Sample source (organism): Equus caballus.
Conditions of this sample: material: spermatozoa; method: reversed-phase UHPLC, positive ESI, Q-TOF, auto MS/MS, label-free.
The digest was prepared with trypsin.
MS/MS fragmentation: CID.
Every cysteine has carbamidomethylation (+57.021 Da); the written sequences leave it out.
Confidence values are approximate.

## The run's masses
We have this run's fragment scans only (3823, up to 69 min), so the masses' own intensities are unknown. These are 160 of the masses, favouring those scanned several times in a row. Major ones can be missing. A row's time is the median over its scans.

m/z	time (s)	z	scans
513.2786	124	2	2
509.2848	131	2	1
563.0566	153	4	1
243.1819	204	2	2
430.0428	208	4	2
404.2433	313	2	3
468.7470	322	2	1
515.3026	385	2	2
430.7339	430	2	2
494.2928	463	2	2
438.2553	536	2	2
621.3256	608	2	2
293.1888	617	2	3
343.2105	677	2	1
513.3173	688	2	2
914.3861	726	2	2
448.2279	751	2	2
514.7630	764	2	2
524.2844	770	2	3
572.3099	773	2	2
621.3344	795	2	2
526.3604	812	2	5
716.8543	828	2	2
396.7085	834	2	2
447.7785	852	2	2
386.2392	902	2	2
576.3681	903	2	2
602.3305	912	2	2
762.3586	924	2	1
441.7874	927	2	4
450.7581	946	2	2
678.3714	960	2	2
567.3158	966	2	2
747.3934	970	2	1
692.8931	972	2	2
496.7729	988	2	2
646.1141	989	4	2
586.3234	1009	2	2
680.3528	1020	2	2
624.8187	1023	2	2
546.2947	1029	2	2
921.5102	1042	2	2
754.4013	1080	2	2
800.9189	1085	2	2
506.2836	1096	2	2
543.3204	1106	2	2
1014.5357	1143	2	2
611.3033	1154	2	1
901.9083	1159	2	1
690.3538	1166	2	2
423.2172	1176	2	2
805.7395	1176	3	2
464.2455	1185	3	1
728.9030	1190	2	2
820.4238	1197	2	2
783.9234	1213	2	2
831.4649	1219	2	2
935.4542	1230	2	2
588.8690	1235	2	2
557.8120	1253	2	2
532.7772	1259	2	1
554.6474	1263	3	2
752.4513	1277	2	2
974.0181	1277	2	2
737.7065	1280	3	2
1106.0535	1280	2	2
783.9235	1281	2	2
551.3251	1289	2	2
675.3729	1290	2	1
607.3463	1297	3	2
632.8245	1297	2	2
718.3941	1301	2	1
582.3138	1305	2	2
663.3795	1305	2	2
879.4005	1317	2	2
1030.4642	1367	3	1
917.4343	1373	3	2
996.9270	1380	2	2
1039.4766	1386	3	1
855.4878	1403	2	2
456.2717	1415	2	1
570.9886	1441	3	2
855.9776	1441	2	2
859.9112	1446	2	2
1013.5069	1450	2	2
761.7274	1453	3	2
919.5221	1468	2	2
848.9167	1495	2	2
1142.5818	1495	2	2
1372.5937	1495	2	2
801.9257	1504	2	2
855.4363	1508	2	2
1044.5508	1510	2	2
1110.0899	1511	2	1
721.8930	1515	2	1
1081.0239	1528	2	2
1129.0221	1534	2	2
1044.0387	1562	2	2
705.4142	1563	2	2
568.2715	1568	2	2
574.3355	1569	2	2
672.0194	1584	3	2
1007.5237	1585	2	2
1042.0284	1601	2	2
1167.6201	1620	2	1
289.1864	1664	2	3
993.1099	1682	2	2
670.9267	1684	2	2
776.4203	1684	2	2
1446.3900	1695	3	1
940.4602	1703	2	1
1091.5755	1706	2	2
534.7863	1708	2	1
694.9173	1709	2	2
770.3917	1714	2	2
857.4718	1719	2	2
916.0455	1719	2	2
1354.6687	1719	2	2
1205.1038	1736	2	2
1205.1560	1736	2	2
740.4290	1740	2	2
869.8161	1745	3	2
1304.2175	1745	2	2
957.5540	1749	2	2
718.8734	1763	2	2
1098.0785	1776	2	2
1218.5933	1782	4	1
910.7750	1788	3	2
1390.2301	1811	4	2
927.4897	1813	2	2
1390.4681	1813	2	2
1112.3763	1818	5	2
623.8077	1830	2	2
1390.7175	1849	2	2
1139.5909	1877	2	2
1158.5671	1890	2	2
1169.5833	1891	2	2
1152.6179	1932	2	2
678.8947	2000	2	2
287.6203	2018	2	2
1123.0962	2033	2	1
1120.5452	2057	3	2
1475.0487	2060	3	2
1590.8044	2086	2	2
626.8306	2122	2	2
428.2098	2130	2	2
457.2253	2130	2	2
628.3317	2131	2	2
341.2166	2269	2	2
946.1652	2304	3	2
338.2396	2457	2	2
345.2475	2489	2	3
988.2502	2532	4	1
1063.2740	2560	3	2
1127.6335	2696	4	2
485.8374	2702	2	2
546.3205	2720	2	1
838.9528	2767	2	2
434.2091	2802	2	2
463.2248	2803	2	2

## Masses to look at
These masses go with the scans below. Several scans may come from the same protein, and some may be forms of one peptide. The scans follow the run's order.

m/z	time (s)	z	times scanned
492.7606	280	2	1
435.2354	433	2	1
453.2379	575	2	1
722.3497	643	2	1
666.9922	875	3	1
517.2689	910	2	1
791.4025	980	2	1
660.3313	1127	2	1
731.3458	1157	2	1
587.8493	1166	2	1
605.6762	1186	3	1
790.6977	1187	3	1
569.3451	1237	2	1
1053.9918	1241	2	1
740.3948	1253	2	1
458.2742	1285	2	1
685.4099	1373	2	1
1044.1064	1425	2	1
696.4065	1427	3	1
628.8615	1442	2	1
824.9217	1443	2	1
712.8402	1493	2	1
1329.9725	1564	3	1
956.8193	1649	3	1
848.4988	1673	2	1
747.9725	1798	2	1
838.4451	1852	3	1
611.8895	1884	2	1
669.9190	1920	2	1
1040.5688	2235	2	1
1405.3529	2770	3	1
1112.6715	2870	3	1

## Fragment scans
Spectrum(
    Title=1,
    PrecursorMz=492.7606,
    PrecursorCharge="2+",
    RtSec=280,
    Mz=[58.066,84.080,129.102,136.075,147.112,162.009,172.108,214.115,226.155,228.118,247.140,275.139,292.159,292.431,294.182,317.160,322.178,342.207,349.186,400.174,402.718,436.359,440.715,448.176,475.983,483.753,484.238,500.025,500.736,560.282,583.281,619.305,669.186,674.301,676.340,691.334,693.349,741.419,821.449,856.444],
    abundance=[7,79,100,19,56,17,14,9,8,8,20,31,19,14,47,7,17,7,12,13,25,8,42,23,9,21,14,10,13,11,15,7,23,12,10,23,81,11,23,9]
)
Annotated peaks: y1-H2O at 129.102, y6 at 693.349, Imm-K-NH3 at 84.080, y1 at 147.112, y2 at 294.182, b2-NH3 at 275.139, y7-NH3^2 at 402.718, y7 at 821.449, b6 at 691.334, p-H2O^2 at 483.753, Imm-Y at 136.075, b2 at 292.159, p-NH3^2 at 484.238, b6-NH3 at 674.301, b3 at 349.186, y6-NH3 at 676.340, y5-NH3 at 619.305
First choice: YKGNVEFK
Conf.: very strong, 99%
Competing matches: none
From: Glyceraldehyde-3-phosphate dehydrogenase (GAPDHS, A0A3Q2LU41)

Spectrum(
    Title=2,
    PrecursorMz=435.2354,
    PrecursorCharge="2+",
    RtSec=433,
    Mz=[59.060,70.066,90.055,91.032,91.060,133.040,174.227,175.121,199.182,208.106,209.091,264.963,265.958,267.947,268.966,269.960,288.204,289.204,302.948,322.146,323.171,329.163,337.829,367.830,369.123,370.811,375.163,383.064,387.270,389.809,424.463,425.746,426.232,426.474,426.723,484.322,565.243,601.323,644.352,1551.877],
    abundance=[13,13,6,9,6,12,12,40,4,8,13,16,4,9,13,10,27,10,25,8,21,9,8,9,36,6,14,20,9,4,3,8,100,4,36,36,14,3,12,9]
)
Annotated peaks: p-H2O^2 at 426.232, y1 at 175.121, p-NH3^2 at 426.723, b3-NH3 at 369.123, y4 at 484.322, y2 at 288.204, b5-NH3 at 565.243, Imm-P at 70.066, b2-NH3 at 209.091, y5 at 644.352, y3 at 387.270, b2-H2O at 208.106
First choice: QPCPVIR
Conf.: very strong, 98%
Competing matches: none
From: Glyceraldehyde-3-phosphate dehydrogenase (GAPDHS, A0A3Q2LU41)

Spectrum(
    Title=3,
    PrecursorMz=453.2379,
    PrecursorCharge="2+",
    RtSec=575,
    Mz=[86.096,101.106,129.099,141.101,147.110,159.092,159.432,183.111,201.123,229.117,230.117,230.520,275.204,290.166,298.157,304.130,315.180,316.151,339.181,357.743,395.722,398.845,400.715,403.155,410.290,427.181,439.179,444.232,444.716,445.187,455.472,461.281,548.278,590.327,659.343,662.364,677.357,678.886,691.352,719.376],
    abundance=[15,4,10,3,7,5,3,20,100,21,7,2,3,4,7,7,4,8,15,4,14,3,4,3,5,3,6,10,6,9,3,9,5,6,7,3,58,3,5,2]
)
Annotated peaks: a2 at 201.123, y5 at 677.357, b2 at 229.117, Imm-L/I at 86.096, y5^2 at 339.181, y6^2 at 395.722, p-H2O^2 at 444.232, b4 at 445.187, y3 at 461.281, b3 at 316.151, y1 at 147.110, y5-H2O at 659.343, p-NH3^2 at 444.716, y4 at 590.327, Imm-W at 159.092, Imm-K at 101.106, internal WK at 315.180, internal SEW at 403.155, y2 at 275.204, b4-H2O at 427.181
First choice: DLSEWKK
Conf.: very strong, 99%
Competing matches: none
From: Lysozyme D1 (LOC100055156, F7DXW1)

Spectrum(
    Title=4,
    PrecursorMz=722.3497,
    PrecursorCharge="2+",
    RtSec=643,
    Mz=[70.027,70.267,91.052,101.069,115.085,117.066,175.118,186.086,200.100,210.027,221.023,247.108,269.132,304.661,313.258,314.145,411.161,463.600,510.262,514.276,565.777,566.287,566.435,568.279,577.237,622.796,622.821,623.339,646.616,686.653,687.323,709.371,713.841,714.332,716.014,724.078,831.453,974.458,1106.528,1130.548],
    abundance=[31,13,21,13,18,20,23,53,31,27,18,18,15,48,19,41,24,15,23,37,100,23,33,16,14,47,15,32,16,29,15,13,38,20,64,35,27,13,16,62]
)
Annotated peaks: y10^2 at 565.777, y10 at 1130.548, y11^2 at 622.796, b4 at 314.145, p-NH3^2 at 713.841, y5 at 623.339, b3 at 200.100, y7 at 831.453, internal SDHA at 411.161, y4 at 510.262, y1 at 175.118, b12 at 1106.528, a2 at 101.069
First choice: AGANPSDHAITAYR
Conf.: strong, 90%
Competing matches: none
From: Pyruvate dehydrogenase E1 component subunit alpha (PDHA2, A0A5F5PZG6)

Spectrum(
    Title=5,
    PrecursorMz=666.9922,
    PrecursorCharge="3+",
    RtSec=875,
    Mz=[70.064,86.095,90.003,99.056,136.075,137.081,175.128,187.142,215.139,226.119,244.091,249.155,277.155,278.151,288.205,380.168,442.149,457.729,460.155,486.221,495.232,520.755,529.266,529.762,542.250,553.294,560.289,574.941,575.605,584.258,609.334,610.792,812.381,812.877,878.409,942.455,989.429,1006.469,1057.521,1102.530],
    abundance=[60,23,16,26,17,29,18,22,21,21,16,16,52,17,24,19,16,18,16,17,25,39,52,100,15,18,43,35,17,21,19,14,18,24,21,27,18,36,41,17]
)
Annotated peaks: Imm-P at 70.064, b2 at 277.155, y9^2 at 529.266, y9 at 1057.521, y9-NH3^2 at 520.755, y14^3 at 574.941, b7 at 942.455, y13^2 isotope at 812.877, y2 at 288.205, Imm-L/I at 86.095, y13^2 at 812.381, Imm-Y at 136.075, y10^2 at 610.792
First choice: LYVHEHYPQGNCNVLR
Conf.: strong, 90%
Competing matches: none
From: F-actin-capping protein subunit alpha (LOC111773936, A0A3Q2HB92)

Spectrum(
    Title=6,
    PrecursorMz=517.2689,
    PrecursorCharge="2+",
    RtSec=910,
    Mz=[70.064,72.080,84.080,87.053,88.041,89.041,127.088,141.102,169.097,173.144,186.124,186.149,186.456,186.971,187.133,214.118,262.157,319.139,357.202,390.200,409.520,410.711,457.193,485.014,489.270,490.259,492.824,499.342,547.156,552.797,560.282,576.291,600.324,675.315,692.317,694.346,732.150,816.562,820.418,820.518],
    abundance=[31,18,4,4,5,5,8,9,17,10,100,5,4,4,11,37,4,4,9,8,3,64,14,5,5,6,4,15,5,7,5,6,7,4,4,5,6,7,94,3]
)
Annotated peaks: a2 at 186.124, y7 at 820.418, y7^2 at 410.711, b2 at 214.118, Imm-P at 70.064, Imm-V at 72.080, y3 at 390.200, y5 at 576.291, y4 at 489.270, Imm-K-NH3 at 84.080
First choice: NVPFSVENK
Conf.: strong, 90%
Competing matches: none
From: Cytochrome c oxidase subunit 7C, mitochondrial (A0A3Q2I0G5)

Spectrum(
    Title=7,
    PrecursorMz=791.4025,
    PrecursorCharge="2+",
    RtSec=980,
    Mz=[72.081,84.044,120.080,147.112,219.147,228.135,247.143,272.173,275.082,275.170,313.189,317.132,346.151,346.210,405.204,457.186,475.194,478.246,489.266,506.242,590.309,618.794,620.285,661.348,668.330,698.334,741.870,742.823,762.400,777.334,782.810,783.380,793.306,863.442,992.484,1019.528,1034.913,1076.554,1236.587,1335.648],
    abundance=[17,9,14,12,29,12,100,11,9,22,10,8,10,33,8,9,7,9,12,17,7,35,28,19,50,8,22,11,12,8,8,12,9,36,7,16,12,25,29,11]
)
Annotated peaks: b2 at 247.143, y13^2 at 668.330, y8 at 863.442, y12^2 at 618.794, b3 at 346.210, a2 at 219.147, y12 at 1236.587, b6 at 620.285, y11 at 1076.554, y14^2 at 741.870, y2 at 275.170, y6 at 661.348, Imm-V at 72.081, b4 at 506.242, y10 at 1019.528, Imm-F at 120.080, y7 at 762.400, y1 at 147.112, internal VQ at 228.135, y4 at 489.266, y13 at 1335.648, a4 at 478.246, Imm-Q-NH3 at 84.044, b10 at 992.484, y5 at 590.309
First choice: VFVCGGVTTATDVQK
Conf.: very strong, 99%
Competing matches: none
From: BTB domain-containing protein (LOC100066986, F7A6Z7)

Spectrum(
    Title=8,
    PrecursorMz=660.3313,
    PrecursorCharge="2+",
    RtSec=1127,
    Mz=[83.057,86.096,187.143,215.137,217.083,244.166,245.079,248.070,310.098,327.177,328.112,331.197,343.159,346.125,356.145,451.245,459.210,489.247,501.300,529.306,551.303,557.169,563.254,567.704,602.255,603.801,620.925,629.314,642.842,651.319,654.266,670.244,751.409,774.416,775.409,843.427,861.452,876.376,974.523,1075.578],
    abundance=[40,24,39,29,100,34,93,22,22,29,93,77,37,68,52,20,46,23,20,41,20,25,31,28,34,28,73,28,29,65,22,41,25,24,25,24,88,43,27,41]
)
Annotated peaks: a2 at 217.083, b3-H2O at 328.112, b2 at 245.079, y8 at 861.452, y3 at 331.197, b3 at 346.125, p-H2O^2 at 651.319, b4 at 459.210, b8 at 876.376, y10 at 1075.578, internal TL-CO at 187.143, y2 at 244.166, internal TL at 215.137, y9 at 974.523, y7 at 774.416, Imm-L/I at 86.096, y8-H2O at 843.427, internal SC at 248.070, y5 at 501.300
First choice: DETLSCIGLSPK
Conf.: very strong, 99%
Competing matches: none
From: LRRC37A/B like protein 1 C-terminal domain-containing protein (LOC100063851, A0A9L0T5T2)

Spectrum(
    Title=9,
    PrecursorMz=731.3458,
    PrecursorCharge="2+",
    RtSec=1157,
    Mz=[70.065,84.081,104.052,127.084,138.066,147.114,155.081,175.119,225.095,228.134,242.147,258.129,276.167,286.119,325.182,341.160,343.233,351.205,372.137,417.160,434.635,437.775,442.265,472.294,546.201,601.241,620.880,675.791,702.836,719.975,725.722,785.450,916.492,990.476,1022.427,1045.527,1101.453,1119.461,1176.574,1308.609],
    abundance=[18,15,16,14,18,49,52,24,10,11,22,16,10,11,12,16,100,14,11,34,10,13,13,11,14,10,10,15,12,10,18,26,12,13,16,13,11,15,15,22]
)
Annotated peaks: y3 at 343.233, b2 at 155.081, y1 at 147.114, b4 at 417.160, y7 at 785.450, internal IQ at 242.147, Imm-P at 70.065, a3 at 258.129, Imm-M at 104.052, Imm-K-NH3 at 84.081, y10 at 1176.574, b10 at 1119.461, a2 at 127.084, b5 at 546.201, y9 at 1045.527, y12^2 at 702.836, y8 at 916.492, b3 at 286.119, b10-H2O at 1101.453
First choice: GPMMEMNSIQPVK
Conf.: very strong, 99%
Competing matches: none
From: Solute carrier family 2, facilitated glucose transporter member 3 (SLC2A3, A0A9L0RYT5)

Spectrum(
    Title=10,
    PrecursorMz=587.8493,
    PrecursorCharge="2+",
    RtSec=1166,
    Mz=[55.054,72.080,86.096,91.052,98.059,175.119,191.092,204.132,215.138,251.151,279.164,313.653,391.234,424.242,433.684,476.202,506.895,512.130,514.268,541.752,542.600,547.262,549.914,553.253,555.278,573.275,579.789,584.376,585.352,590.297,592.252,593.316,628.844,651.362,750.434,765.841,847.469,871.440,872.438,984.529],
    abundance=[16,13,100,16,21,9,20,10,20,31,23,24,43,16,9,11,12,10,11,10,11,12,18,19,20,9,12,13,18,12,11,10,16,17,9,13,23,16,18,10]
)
Annotated peaks: Imm-L/I at 86.096, y7 at 847.469, b2 at 215.138, y5 at 651.362, y7^2 at 424.242, Imm-V at 72.080, b7 at 750.434, y1 at 175.119
First choice: TLLPVPEHLR
Conf.: very strong, 99%
Competing matches: none
From: Dynein axonemal heavy chain 17 (DNAH17, A0A9L0RG33)

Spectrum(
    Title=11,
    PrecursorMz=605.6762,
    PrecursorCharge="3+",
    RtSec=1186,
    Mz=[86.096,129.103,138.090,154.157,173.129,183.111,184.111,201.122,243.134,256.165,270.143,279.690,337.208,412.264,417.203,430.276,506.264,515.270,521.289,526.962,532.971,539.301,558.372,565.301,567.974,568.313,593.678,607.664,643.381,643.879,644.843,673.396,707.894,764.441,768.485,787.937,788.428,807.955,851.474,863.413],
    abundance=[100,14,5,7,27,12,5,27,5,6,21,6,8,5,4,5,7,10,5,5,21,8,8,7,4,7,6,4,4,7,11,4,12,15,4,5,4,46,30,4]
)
Annotated peaks: Imm-L/I at 86.096, y14^2 at 807.955, y15^2 at 851.474, b2 at 201.122, a2 at 173.129, b3-H2O at 270.143, y13^2 at 764.441, y1-H2O at 129.103, y12^2 at 707.894, b2-H2O at 183.111, b9^2 at 515.270, y6^2 at 337.208, y5 at 558.372, b9-H2O^2 at 506.264, internal VGV at 256.165, y5^2 at 279.690, internal IE at 243.134, internal VGVR at 412.264, y7-H2O at 768.485, y11^2 at 643.381, y6 at 673.396
First choice: LSSIEELKEIDVGVRK
Conf.: very strong, 99%
Competing matches: none
From: Pyruvate dehydrogenase E1 component subunit alpha (PDHA2, A0A5F5PZG6)

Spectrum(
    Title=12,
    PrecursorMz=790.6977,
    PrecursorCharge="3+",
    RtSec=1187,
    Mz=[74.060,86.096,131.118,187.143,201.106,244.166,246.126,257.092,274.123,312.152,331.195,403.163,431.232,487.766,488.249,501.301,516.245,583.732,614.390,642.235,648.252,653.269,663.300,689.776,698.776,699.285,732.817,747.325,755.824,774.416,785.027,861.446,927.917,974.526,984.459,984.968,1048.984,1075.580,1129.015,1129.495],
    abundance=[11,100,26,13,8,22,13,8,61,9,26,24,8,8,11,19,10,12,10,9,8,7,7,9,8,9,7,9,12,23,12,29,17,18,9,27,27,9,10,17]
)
Compared with scan 8, this peptide measures about 1050.42 Da heavier. Recurring here: scan 8's y2, y3, y5, y7, y8, y9 and y10.
Annotated peaks: Imm-L/I at 86.096, b2 at 274.123, y8 at 861.446, y18^2 at 1048.984, y3 at 331.195, b3 at 403.163, y7 at 774.416, y2 at 244.166, y5 at 501.301, y9 at 974.526, y16^2 at 927.917, a2 at 246.126, p-NH3^3 at 785.027, b9^2 at 583.732, a4 at 488.249, y1^2 at 74.060, b4 at 516.245, y19^2 at 1129.015, y6 at 614.390, b11-H2O^2 at 689.776, y17^2 at 984.459, y10 at 1075.580, y9^2 at 487.766, y8^2 at 431.232, b11^2 at 698.776, b10^2 at 648.252
First choice: ICELCSCKDETLSCIGLSPK
Conf.: very strong, 99%
Competing matches: none
From: LRRC37A/B like protein 1 C-terminal domain-containing protein (LOC100063851, A0A9L0T5T2)

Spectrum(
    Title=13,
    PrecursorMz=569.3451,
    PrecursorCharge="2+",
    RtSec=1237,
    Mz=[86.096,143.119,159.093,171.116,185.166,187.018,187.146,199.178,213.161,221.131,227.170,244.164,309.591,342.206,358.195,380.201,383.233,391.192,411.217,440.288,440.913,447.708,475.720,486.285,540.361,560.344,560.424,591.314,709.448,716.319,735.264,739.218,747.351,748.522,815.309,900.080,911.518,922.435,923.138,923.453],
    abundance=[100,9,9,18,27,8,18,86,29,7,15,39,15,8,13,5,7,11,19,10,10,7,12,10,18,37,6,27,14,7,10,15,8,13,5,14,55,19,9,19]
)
Annotated peaks: Imm-L/I at 86.096, a2 at 199.178, y9 at 911.518, y2 at 244.164, p-H2O^2 at 560.344, b4-H2O at 411.217, y7 at 709.448, y4 at 440.288
First choice: LLSDVAVPVPK
Conf.: strong, 90%
Competing matches: none
From: Quinone oxidoreductase (CRYZ, F6WB51)

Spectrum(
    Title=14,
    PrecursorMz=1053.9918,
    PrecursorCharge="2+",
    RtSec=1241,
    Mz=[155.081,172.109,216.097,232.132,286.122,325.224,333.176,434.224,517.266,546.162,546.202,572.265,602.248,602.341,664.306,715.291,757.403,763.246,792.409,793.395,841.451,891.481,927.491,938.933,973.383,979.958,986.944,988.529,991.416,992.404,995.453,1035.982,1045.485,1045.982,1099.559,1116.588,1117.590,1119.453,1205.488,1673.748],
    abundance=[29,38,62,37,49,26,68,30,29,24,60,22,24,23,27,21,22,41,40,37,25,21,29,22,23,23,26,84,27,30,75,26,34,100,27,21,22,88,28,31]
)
Against scan 9, the neutral mass is about 645.29 Da heavier. Recurring here: scan 9's b2, b3, b5 and b10. Shifted by that mass: scan 9's y1 to 792.409 (y7 here), y3 to 988.529 (y9 here).
Annotated peaks: b10 at 1119.453, y9 at 988.529, b18^2 at 995.453, y3 at 333.176, internal TN at 216.097, b5 at 546.202, b3 at 286.122, y7 at 792.409, y2 at 232.132, p-NH3^2 at 1045.485, b15 at 1673.748, y4 at 434.224, b2 at 155.081, y5-H2O at 517.266, y6 at 664.306, y10-NH3 at 1099.559, b9 at 991.416, internal PVK at 325.224, b18-NH3^2 at 986.944, b9-H2O at 973.383, y10 isotope at 1117.590, y10 at 1116.588, y8 at 891.481
First choice: GPMMEMNSIQPVKETTTNV
Conf.: very strong, 99%
Competing matches: none
From: Solute carrier family 2, facilitated glucose transporter member 3 (SLC2A3, A0A9L0RYT5)

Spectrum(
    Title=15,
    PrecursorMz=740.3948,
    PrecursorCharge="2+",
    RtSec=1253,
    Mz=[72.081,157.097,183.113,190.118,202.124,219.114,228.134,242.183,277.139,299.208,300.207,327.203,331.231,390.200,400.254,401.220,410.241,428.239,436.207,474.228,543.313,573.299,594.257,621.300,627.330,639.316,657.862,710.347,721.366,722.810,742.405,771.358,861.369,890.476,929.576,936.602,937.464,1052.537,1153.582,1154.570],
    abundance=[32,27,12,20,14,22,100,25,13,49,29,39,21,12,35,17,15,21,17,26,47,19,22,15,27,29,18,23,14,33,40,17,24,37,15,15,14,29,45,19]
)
Annotated peaks: b3 at 228.134, a4 at 299.208, y5 at 543.313, y10 at 1153.582, y7 at 742.405, b4 at 327.203, Imm-V at 72.081, y9 at 1052.537, b2 at 157.097, internal FA at 219.114, y3 at 331.231, b6-H2O at 573.299, b5-H2O at 410.241, b9 at 937.464
First choice: VGAVTYFAQPDALK
Conf.: very strong, 99%
Competing matches: none
From: long-chain-fatty-acid--CoA ligase (ACSBG2, A0A3Q2H0M2)

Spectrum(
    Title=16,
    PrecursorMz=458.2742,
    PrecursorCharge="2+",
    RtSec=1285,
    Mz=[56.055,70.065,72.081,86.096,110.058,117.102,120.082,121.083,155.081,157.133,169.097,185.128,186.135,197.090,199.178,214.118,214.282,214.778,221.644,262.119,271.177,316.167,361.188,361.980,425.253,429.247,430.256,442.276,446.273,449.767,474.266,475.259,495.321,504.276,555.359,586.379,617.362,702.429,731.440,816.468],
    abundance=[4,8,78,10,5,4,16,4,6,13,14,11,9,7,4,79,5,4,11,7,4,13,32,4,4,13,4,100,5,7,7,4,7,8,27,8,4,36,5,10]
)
Annotated peaks: y4 at 442.276, b2 at 214.118, Imm-V at 72.081, y6 at 702.429, b3 at 361.188, y5 at 555.359, Imm-F at 120.082, y4^2 at 221.644, Imm-L/I at 86.096, y7 at 816.468, Imm-P at 70.065, b4 at 474.266, internal NF at 262.119, p-NH3^2 at 449.767, b2-NH3 at 197.090, internal PG at 155.081, a4 at 446.273, y2-NH3 at 271.177, y4-NH3 at 425.253
First choice: VNFIPGLR
Conf.: very strong, 98%
Competing matches: none
From: Pyruvate dehydrogenase E1 component subunit alpha (PDHA2, A0A5F5PZG6)

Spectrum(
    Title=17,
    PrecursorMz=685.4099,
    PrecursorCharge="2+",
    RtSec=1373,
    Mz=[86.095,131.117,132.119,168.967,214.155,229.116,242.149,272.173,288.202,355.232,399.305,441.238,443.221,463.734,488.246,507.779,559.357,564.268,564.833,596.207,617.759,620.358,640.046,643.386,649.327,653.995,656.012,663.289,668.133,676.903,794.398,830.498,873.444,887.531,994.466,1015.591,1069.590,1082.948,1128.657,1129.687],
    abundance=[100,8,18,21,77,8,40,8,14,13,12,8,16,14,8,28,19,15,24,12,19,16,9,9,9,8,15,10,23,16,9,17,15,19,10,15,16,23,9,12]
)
Annotated peaks: Imm-L/I at 86.095, a2 at 214.155, b2 at 242.149, y11^2 at 564.833, y5 at 559.357, y9 at 887.531, y8 at 830.498, y12-NH3^2 at 620.358, p-NH3^2 at 676.903, y10 at 1015.591, y2 at 288.202, b3 at 355.232, y6-NH3 at 643.386, y11 at 1128.657
First choice: IQLQGGITSIALR
Conf.: very strong, 99%
Competing matches: none
From: Cilia- and flagella-associated protein 52 (CFAP52, F6SKR3)

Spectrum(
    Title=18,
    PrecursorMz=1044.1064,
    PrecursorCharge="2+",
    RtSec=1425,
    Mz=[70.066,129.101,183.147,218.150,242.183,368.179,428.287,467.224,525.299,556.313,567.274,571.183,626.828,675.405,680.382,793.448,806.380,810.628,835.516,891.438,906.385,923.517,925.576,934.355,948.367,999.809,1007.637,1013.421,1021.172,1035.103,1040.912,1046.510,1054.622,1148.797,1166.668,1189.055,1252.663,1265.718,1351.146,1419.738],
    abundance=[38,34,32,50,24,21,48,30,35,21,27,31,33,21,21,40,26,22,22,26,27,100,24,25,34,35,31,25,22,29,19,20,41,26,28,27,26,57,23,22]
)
Annotated peaks: y18^2 at 923.517, y2 at 218.150, y4 at 428.287, Imm-P at 70.066, y5-NH3 at 525.299, y1-H2O at 129.101, p-H2O^2 at 1035.103, y11 at 1166.668, internal PSEGPV at 567.274, b2 at 242.183
First choice: LKPSEGPVLITEPALNPLAK
Conf.: weak, 60%
Competing matches: anything else - weak, 40%
From: Actin related protein T3 (ACTRT3, A0A3Q2HJJ5), if the peptide is right

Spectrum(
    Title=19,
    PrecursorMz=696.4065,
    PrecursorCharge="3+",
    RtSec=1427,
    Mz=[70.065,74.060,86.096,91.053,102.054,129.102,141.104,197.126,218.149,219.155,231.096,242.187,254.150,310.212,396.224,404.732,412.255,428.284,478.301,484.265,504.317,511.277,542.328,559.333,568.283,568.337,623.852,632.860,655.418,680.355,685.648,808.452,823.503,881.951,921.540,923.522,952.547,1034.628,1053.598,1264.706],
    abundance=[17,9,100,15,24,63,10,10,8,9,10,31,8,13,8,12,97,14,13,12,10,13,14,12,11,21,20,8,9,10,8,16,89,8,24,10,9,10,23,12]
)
Annotated peaks: Imm-L/I at 86.096, y8^2 at 412.255, y8 at 823.503, y1-H2O at 129.102, b2 at 242.187, Imm-E at 102.054, b9 at 921.540, y10 at 1053.598, b11^2 at 568.337, b12-H2O^2 at 623.852, Imm-P at 70.065, b8 at 808.452, y4 at 428.284, y5 at 542.328, internal PVL at 310.212, b8^2 at 404.732, b12 at 1264.706, b11-H2O^2 at 559.333, b10 at 1034.628, y18^2 at 923.522, internal TE at 231.096, y9 at 952.547, y6 at 655.418, y1^2 at 74.060, b8-NH3^2 at 396.224, b12^2 at 632.860, y2 at 218.149, internal GPV at 254.150
First choice: LKPSEGPVLITEPALNPLAK
Conf.: very strong, 99%
Competing matches: none
From: Actin related protein T3 (ACTRT3, A0A3Q2HJJ5)

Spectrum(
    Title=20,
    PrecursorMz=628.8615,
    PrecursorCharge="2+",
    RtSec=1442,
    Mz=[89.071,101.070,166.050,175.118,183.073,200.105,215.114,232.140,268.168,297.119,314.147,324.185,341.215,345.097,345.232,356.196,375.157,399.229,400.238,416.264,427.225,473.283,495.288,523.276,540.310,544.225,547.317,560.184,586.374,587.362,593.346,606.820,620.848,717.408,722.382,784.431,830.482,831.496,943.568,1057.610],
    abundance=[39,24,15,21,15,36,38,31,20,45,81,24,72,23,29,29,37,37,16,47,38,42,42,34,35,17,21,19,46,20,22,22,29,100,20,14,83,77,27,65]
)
Annotated peaks: y7 at 717.408, y8 at 830.482, b3 at 314.147, internal NLI at 341.215, y10 at 1057.610, y4 at 416.264, y6 at 586.374, b3-NH3 at 297.119, y5 at 473.283, b4 at 427.225, y2-NH3 at 215.114, y4-NH3 at 399.229, b2 at 200.105, b5 at 540.310, y2 at 232.140, y9 at 943.568, Imm-Q at 101.070, y11^2 at 593.346, y1 at 175.118, b2-NH3 at 183.073, b7 at 784.431
First choice: AQNLIMLGALGR
Conf.: very strong, 99%
Competing matches: none
From: ADAM metallopeptidase domain 21 (LOC111770448, A0A3Q2HFC8)

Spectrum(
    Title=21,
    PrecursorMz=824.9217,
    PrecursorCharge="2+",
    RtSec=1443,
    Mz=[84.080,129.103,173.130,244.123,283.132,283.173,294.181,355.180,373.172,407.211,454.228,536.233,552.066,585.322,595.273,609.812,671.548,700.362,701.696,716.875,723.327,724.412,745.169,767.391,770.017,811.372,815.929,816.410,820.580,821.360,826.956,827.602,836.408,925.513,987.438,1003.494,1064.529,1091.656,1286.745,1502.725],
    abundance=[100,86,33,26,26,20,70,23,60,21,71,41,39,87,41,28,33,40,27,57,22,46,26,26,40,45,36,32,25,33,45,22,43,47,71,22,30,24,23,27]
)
Annotated peaks: Imm-K-NH3 at 84.080, b5 at 585.322, y1-H2O at 129.103, b4-H2O at 454.228, y2 at 294.181, b3 at 373.172, y7 at 836.408, y5 at 595.273, b6 at 700.362, p-H2O^2 at 815.929, p-NH3^2 at 816.410, y9 at 1064.529, b13 at 1502.725, y6 at 723.327
First choice: KEDVLDIIQDEGFK
Conf.: very strong, 99%
Competing matches: none
From: Thioredoxin domain-containing protein 3 (NME8, F7A1E6)

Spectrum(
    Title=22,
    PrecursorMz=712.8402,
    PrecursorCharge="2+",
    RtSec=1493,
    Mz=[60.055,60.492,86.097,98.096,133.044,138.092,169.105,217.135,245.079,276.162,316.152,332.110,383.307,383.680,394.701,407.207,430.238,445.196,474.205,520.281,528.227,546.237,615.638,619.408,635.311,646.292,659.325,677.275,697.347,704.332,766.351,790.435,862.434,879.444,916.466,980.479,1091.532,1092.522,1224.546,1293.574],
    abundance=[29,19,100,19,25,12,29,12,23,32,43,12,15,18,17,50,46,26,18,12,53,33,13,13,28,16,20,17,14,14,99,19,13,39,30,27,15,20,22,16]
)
Annotated peaks: Imm-L/I at 86.097, y6 at 766.351, b5-H2O at 528.227, y3 at 407.207, b3 at 316.152, y7 at 879.444, b5 at 546.237, y2 at 276.162, y5 at 635.311, y8 at 980.479, b4 at 445.196, y10 at 1224.546, y9-NH3 at 1092.522, b6 at 659.325, y6^2 at 383.680, y11-H2O at 1293.574, y9-H2O at 1091.532, p-NH3^2 at 704.332, y4 at 520.281
First choice: LSDETLMDIMTR
Conf.: very strong, 99%
Competing matches: none
From: hexokinase (HK1, A0A3Q2H007)

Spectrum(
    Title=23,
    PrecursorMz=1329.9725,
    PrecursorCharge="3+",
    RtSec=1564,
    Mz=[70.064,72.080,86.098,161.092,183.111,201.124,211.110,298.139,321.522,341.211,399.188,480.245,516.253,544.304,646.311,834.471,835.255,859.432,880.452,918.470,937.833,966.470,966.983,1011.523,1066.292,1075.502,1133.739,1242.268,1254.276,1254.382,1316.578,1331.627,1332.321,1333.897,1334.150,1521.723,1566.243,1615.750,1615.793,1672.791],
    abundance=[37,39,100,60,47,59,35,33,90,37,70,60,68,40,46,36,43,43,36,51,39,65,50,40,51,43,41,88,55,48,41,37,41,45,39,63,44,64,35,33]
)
Annotated peaks: b4-H2O at 399.188, y16^2 at 966.470, y27^2 at 1615.750, y25^2 at 1521.723, a2 at 201.124, b8 at 859.432, Imm-V at 72.080, Imm-P at 70.064, y7 at 834.471, b3-H2O at 298.139
First choice: EVSTVELTSTNLEWLHGCPPPYHTFEEPTYVNLK
Conf.: weak, 60%
Competing matches: anything else - weak, 40%
From: Cytochrome c oxidase subunit 1 (MT-CO1, P48659), if the peptide is right

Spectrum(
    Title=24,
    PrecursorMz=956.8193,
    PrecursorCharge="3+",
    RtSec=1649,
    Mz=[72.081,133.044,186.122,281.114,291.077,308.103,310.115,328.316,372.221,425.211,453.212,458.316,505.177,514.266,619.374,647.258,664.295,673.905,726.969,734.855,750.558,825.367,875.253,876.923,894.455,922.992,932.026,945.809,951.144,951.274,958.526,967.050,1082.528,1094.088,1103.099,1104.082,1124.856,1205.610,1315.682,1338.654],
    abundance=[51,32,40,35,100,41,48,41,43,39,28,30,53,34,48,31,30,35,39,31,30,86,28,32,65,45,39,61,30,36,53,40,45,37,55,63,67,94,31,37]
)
Annotated peaks: y20^2 at 1103.099, y17-NH3^2 at 958.526, Imm-V at 72.081, y5 at 619.374, y16-NH3^2 at 922.992, b2 at 308.103, y17^2 at 967.050, y20-H2O^2 at 1094.088, internal ELRD at 514.266, Imm-C(cam) at 133.044, b5-NH3 at 647.258, p-NH3^3 at 951.144
First choice: FCQN[Deamidated]LGSQASTVTEVLELRDPLVYK
Conf.: very weak, 25%
Competing matches: FCQNLGSQASTVTEVLELRDPLVYK selected as M+1 - very weak, 25%; FCQ[Deamidated]NLGSQASTVTEVLELRDPLVYK - very weak, 10%; anything else - weak, 40%
From: long-chain-fatty-acid--CoA ligase (ACSBG2, A0A3Q2H0M2), if the peptide is right

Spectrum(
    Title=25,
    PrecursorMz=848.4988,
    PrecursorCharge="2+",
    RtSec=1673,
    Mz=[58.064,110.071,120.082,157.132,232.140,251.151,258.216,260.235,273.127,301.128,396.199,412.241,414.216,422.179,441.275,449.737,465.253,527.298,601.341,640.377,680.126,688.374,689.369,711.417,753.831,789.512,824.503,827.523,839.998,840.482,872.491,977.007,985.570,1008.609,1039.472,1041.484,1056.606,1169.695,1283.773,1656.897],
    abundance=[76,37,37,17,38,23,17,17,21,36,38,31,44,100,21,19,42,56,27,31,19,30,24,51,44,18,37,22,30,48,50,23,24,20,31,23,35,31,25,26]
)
Annotated peaks: b4 at 527.298, b6 at 711.417, y8 at 872.491, b3 at 414.216, b3-H2O at 396.199, y2 at 232.140, b7 at 824.503, Imm-H at 110.071, b2 at 301.128, y10 at 1056.606, y11 at 1169.695, b5 at 640.377, y6 at 688.374, p-NH3^2 at 839.998, y5 at 601.341, y9 at 985.570, b9 at 1008.609
First choice: HYLLLAIIASQQIGR
Conf.: very strong, 99%
Competing matches: none
From: ADAM metallopeptidase domain 21 (LOC111770448, A0A3Q2HFC8)

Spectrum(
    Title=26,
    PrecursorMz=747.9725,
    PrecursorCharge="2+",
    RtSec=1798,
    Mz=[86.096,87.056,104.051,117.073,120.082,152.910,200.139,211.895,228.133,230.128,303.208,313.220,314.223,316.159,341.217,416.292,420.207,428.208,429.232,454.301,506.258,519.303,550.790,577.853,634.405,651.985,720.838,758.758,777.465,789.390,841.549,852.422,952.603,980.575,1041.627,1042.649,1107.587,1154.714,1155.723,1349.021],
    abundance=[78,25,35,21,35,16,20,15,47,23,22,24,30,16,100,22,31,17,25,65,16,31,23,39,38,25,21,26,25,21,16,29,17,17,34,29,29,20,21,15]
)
Annotated peaks: b3 at 341.217, Imm-L/I at 86.096, b4 at 454.301, b2 at 228.133, y10^2 at 577.853, y11^2 at 634.405, y9 at 1041.627, a1 at 87.056, a3 at 313.220, y2 at 303.208, y3 at 416.292, y10 isotope at 1155.723, a2 at 200.139, y10 at 1154.714, y8-H2O at 952.603, b9 at 980.575, y7 at 841.549
First choice: NLLLAEVINVIKR
Conf.: very strong, 99%
Competing matches: none
From: 4-aminobutyrate aminotransferase, mitochondrial (ABAT, A0A5F5PIM6)

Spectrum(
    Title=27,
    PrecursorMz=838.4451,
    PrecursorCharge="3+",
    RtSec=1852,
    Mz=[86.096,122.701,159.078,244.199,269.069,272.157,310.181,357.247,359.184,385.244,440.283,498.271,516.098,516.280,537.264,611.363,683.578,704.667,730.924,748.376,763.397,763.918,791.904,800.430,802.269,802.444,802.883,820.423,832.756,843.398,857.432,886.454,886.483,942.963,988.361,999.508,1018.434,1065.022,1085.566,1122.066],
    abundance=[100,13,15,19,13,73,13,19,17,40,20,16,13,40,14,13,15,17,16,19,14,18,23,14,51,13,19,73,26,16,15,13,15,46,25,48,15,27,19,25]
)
Annotated peaks: Imm-L/I at 86.096, b3 at 272.157, y18^2 at 999.508, y17^2 at 942.963, b5 at 516.280, b4 at 385.244, y19^2 at 1065.022, p-NH3^3 at 832.756, a4 at 357.247, b5-H2O at 498.271, b2 at 159.078, b6-H2O at 611.363
First choice: TGILMLNM[Oxidation]GGPETLGEVHVFLLR
Conf.: very weak, 20%
Competing matches: TGILMLNMGGPETLGEVH[Oxidation]VFLLR - very weak, 10%; TGILMLNMGGP[Oxidation]ETLGEVHVFLLR - very weak, 5%; anything else - moderate, 65%

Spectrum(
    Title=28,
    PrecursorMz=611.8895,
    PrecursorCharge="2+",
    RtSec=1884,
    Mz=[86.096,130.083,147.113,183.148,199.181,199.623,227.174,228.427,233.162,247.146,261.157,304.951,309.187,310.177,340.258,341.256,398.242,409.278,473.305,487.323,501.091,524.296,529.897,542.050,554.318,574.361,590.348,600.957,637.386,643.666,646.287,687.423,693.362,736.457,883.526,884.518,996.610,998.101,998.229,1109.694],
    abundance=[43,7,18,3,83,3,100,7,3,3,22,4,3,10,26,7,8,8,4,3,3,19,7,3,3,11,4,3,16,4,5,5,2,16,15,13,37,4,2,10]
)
Annotated peaks: b2 at 227.174, a2 at 199.181, Imm-L/I at 86.096, y8 at 996.610, b3 at 340.258, internal LF at 261.157, y1 at 147.113, y6 at 736.457, y5 at 637.386, y7 at 883.526, y9 at 1109.694, y2 at 310.177, internal LF-CO at 233.162, b4 at 487.323
First choice: ILLFVITLYK
Conf.: very strong, 99%
Competing matches: none
From: Transmembrane and coiled-coil domains 2 (TMCO2, A0A3Q2IA66)

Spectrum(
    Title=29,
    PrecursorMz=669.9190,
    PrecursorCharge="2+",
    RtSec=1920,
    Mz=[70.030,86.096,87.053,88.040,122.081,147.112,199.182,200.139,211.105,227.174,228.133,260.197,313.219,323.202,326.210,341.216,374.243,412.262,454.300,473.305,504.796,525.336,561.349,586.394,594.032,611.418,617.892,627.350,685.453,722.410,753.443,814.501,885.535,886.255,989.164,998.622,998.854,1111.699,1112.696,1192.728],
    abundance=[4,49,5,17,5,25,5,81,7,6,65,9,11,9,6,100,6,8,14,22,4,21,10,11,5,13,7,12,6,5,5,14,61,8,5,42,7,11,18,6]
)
Relative to scan 26, this peptide measures about 156.11 Da lighter. Shared peaks include that scan's b2, b3 and b4. Moved by the same mass: scan 26's y7 to 685.453 (y6 here), y9 to 885.535 (y8 here), y10 to 998.622 (y9 here).
Annotated peaks: b3 at 341.216, a2 at 200.139, b2 at 228.133, y8 at 885.535, Imm-L/I at 86.096, y9 at 998.622, y1 at 147.112, y4 at 473.305, b5 at 525.336, y7 at 814.501, b4 at 454.300, y5 at 586.394, a3 at 313.219, y10 at 1111.699, y2 at 260.197, b3-H2O at 323.202, b2-NH3 at 211.105, b11 at 1192.728, y6 at 685.453, internal LL at 227.174, b7 at 753.443, a1 at 87.053
First choice: NLLLAEVINVIK
Conf.: very strong, 99%
Competing matches: none
From: 4-aminobutyrate aminotransferase, mitochondrial (ABAT, A0A5F5PIM6)

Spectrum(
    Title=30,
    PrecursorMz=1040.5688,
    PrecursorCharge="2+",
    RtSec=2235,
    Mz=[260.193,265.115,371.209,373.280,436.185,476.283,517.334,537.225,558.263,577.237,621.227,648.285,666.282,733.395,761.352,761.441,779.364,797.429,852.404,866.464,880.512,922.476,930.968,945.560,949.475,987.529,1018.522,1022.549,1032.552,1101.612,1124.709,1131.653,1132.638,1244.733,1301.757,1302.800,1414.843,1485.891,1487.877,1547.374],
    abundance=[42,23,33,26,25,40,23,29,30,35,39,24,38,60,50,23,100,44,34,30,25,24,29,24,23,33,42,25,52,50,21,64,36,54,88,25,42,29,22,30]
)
Annotated peaks: b7 at 779.364, y13 at 1301.757, y11 at 1131.653, y12 at 1244.733, b7-H2O at 761.352, y2 at 260.193, y14 at 1414.843, b6 at 666.282, b5-H2O at 577.237, y15 at 1485.891, y3 at 373.280, y9 at 945.560, b6-H2O at 648.285, y5 at 517.334, internal YT at 265.115, b9 at 949.475
First choice: GYTSWAIGLSVTDLVGSILK
Conf.: strong, 90%
Competing matches: none
From: L-lactate dehydrogenase (LDHC, A0A5F5PIH4)

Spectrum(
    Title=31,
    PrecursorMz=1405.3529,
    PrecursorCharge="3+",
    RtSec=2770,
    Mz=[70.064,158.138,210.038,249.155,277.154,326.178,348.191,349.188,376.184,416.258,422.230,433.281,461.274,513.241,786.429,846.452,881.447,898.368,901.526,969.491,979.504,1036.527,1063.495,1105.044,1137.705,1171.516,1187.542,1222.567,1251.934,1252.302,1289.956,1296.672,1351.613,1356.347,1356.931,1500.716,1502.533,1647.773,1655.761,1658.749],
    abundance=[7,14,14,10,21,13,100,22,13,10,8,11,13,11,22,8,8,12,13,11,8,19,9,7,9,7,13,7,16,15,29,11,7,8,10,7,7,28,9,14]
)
Annotated peaks: b3 at 348.191, b7 at 786.429, b2 at 277.154, y9 at 1036.527, b4 at 461.274, internal LFD at 376.184, internal LFDH at 513.241, a4 at 433.281, y11 at 1296.672, Imm-P at 70.064
First choice: IYAIPVEIMQGTGEELFDHIVSCISDFLDYMGIKGPR
Conf.: weak, 60%
Competing matches: anything else - weak, 40%
From: hexokinase (HK1, A0A3Q2H007), if the peptide is right

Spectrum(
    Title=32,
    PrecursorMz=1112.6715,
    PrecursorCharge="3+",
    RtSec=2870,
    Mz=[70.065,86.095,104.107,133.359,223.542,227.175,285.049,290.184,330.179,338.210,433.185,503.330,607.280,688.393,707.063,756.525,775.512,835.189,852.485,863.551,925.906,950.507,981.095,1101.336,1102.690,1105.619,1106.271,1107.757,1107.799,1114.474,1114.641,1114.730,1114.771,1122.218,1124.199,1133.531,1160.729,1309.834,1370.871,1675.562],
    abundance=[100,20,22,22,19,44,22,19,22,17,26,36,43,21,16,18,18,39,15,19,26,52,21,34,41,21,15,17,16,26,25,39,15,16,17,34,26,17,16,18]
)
Annotated peaks: b2 at 227.175, y6 at 607.280, b6 at 688.393, Imm-L/I at 86.095
First choice: IIFSLNKGIFLLLIRFILFGIAILGGVCSK
Conf.: weak, 60%
Competing matches: anything else - weak, 40%
From: Disintegrin and metalloproteinase domain-containing protein 20-like (A0A3Q2HAU9), if the peptide is right

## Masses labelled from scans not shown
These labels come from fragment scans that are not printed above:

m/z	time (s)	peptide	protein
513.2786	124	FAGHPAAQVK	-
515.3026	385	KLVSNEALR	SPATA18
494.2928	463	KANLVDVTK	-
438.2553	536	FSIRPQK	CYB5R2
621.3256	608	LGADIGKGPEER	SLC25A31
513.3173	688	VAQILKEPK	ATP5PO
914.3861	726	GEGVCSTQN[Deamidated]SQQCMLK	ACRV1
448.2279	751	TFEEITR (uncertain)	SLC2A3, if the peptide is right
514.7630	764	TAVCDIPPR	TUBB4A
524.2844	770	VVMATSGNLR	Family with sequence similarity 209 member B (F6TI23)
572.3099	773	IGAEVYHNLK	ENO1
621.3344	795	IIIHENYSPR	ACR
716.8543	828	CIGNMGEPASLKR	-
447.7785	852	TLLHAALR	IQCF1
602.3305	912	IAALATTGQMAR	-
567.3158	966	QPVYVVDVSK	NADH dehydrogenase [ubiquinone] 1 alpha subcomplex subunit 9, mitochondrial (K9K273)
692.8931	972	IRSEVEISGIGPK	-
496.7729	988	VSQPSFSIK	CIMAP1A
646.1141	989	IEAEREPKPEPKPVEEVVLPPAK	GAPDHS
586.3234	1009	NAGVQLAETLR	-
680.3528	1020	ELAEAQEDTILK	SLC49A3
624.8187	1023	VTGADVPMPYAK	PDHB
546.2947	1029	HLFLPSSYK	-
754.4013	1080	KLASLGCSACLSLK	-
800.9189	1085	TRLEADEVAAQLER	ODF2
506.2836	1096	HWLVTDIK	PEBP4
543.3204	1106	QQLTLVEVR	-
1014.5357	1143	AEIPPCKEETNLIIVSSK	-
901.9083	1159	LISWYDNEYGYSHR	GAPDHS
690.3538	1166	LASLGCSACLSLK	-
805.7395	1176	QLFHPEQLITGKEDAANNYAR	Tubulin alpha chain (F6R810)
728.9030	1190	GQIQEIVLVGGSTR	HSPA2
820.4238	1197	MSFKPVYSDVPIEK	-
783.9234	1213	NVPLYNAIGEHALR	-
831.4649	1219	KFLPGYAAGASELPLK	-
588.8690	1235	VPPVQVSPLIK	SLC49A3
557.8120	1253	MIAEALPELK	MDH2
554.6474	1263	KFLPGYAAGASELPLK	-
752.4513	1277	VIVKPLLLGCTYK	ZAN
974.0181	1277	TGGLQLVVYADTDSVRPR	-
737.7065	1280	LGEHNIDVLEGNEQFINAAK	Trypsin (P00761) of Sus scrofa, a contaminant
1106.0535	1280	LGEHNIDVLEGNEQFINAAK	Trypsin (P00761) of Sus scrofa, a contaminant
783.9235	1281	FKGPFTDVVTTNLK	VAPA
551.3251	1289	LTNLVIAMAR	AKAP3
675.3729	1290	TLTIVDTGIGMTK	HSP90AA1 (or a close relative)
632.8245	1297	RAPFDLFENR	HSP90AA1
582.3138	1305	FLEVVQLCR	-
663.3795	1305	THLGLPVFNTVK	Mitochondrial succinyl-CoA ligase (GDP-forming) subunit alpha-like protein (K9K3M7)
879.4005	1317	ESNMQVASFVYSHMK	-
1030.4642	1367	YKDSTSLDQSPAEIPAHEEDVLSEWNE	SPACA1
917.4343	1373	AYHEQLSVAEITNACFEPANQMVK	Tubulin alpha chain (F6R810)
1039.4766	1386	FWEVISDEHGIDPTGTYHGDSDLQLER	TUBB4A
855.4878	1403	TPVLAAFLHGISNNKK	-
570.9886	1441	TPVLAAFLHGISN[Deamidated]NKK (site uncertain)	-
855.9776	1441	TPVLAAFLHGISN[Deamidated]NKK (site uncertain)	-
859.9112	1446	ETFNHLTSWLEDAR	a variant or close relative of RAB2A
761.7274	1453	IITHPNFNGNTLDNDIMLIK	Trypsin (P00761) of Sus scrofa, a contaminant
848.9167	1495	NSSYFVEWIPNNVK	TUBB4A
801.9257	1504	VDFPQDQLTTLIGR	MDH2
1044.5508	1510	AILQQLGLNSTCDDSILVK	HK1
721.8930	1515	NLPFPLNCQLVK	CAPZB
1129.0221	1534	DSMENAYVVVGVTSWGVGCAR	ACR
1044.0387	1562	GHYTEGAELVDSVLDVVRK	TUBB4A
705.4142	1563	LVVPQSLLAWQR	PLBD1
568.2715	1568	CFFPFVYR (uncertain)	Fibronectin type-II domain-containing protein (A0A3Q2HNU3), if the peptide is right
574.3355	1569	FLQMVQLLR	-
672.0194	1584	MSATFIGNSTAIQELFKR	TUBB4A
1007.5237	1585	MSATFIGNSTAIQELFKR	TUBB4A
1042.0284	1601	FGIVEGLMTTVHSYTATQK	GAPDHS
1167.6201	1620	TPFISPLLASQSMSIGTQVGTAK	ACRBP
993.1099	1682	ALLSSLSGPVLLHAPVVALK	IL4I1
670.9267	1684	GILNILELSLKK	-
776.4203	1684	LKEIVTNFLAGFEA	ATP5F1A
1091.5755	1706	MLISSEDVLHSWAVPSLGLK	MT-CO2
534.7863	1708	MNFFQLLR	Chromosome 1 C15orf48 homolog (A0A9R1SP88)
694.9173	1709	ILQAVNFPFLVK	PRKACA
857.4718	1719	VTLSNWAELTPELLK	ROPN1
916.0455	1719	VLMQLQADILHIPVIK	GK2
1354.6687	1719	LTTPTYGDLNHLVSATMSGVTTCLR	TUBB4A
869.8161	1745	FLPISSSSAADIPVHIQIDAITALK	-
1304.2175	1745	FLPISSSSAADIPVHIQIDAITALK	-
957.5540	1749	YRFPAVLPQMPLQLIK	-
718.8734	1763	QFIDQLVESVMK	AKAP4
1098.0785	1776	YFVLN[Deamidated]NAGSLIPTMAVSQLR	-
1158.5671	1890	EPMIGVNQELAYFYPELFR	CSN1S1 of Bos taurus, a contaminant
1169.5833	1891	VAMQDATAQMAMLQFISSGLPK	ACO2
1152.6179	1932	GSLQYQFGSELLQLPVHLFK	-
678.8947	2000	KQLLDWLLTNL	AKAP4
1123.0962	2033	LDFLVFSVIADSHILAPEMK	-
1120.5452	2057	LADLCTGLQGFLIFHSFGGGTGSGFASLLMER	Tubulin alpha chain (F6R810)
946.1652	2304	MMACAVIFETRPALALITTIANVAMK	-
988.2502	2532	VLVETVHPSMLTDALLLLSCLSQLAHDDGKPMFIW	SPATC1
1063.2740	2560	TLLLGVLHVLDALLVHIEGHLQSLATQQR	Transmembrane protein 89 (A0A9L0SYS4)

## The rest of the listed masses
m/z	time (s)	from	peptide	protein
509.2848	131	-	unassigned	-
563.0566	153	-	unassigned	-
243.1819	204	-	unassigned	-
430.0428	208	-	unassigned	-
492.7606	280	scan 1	YKGNVEFK	GAPDHS
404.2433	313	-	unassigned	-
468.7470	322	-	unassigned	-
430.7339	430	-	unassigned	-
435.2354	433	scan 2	QPCPVIR	GAPDHS
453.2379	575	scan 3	DLSEWKK	Lysozyme D1 (F7DXW1)
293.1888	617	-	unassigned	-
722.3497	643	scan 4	AGANPSDHAITAYR	PDHA2
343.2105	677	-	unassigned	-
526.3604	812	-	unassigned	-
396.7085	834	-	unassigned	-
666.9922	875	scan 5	LYVHEHYPQGNCNVLR	F-actin-capping protein subunit alpha (A0A3Q2HB92)
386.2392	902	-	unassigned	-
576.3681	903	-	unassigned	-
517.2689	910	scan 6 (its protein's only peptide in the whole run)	NVPFSVENK	Cytochrome c oxidase subunit 7C, mitochondrial (A0A3Q2I0G5) (rests on one peptide)
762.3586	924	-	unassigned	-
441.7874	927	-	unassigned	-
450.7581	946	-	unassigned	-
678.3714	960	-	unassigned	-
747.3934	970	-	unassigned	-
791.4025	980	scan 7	VFVCGGVTTATDVQK	BTB domain-containing protein (F7A6Z7)
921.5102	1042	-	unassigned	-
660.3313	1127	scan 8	DETLSCIGLSPK	LRRC37A/B like protein 1 C-terminal domain-containing protein (A0A9L0T5T2)
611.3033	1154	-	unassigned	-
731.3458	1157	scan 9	GPMMEMNSIQPVK	SLC2A3
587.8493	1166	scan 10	TLLPVPEHLR	DNAH17
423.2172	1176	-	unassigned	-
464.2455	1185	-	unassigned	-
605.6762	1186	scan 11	LSSIEELKEIDVGVRK	PDHA2
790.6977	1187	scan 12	ICELCSCKDETLSCIGLSPK	LRRC37A/B like protein 1 C-terminal domain-containing protein (A0A9L0T5T2)
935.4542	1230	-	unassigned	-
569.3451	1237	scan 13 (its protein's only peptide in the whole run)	LLSDVAVPVPK	CRYZ (rests on one peptide)
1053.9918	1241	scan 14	GPMMEMNSIQPVKETTTNV	SLC2A3
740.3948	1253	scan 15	VGAVTYFAQPDALK	ACSBG2
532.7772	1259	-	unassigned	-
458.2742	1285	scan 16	VNFIPGLR	PDHA2
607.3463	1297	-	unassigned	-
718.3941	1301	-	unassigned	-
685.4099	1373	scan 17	IQLQGGITSIALR	CFAP52
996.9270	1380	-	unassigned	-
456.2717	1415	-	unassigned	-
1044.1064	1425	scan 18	LKPSEGPVLITEPALNPLAK (uncertain)	ACTRT3, if the peptide is right
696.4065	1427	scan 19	LKPSEGPVLITEPALNPLAK	ACTRT3
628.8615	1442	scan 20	AQNLIMLGALGR	ADAM metallopeptidase domain 21 (A0A3Q2HFC8)
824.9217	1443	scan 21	KEDVLDIIQDEGFK	NME8
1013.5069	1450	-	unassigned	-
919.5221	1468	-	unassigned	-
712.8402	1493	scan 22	LSDETLMDIMTR	HK1
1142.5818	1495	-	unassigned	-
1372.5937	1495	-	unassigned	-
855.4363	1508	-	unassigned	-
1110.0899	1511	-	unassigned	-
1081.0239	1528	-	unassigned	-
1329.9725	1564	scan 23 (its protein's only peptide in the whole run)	EVSTVELTSTNLEWLHGCPPPYHTFEEPTYVNLK (uncertain)	MT-CO1, if the peptide is right (rests on one peptide)
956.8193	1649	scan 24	FCQN[Deamidated]LGSQASTVTEVLELRDPLVYK (only a guess)	ACSBG2, if the peptide is right
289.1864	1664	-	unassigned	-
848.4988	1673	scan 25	HYLLLAIIASQQIGR	ADAM metallopeptidase domain 21 (A0A3Q2HFC8)
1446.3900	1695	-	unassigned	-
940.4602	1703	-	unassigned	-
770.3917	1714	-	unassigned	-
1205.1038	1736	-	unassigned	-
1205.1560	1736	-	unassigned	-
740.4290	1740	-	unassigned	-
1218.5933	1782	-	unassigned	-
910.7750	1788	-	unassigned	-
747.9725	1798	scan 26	NLLLAEVINVIKR	ABAT
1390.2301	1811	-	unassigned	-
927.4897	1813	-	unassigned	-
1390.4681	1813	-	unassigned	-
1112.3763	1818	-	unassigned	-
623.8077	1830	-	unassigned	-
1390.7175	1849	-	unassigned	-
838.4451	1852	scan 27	TGILMLNM[Oxidation]GGPETLGEVHVFLLR (only a guess)	-
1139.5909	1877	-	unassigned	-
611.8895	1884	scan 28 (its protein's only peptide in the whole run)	ILLFVITLYK	TMCO2 (rests on one peptide)
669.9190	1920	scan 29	NLLLAEVINVIK	ABAT
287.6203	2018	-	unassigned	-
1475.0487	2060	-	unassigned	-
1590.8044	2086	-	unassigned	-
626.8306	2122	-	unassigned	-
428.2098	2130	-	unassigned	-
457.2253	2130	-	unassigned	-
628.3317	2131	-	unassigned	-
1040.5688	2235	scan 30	GYTSWAIGLSVTDLVGSILK	LDHC
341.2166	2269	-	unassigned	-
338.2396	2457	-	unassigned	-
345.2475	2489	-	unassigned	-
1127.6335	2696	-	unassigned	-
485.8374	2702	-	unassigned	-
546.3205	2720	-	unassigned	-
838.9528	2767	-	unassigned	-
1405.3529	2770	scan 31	IYAIPVEIMQGTGEELFDHIVSCISDFLDYMGIKGPR (uncertain)	HK1, if the peptide is right
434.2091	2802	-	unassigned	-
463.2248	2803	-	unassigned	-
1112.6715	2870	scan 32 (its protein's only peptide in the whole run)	IIFSLNKGIFLLLIRFILFGIAILGGVCSK (uncertain)	Disintegrin and metalloproteinase domain-containing protein 20-like (A0A3Q2HAU9), if the peptide is right (rests on one peptide)

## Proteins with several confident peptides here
- Scans 1 and 2: 2 peptides of Glyceraldehyde-3-phosphate dehydrogenase (GAPDHS, A0A3Q2LU41). These scans cover residues 19-25 and 115-122 of its 396 residues.
- Scans 4, 11 and 16: 3 peptides of Pyruvate dehydrogenase E1 component subunit alpha (PDHA2, A0A5F5PZG6). These scans cover residues 155-168, 295-302 and 378-393 of its 439 residues.
- Scans 8 and 12: 2 peptides of LRRC37A/B like protein 1 C-terminal domain-containing protein (LOC100063851, A0A9L0T5T2). These scans cover residues 1082-1101 of its 2060 residues.
- Scans 9 and 14: 2 peptides of Solute carrier family 2, facilitated glucose transporter member 3 (SLC2A3, A0A9L0RYT5). These scans cover residues 494-512 of its 512 residues.
- Scans 20 and 25: 2 peptides of ADAM metallopeptidase domain 21 (LOC111770448, A0A3Q2HFC8). These scans cover residues 321-347 of its 741 residues.
- Scans 26 and 29: 2 peptides of 4-aminobutyrate aminotransferase, mitochondrial (ABAT, A0A5F5PIM6). These scans cover residues 389-401 of its 603 residues.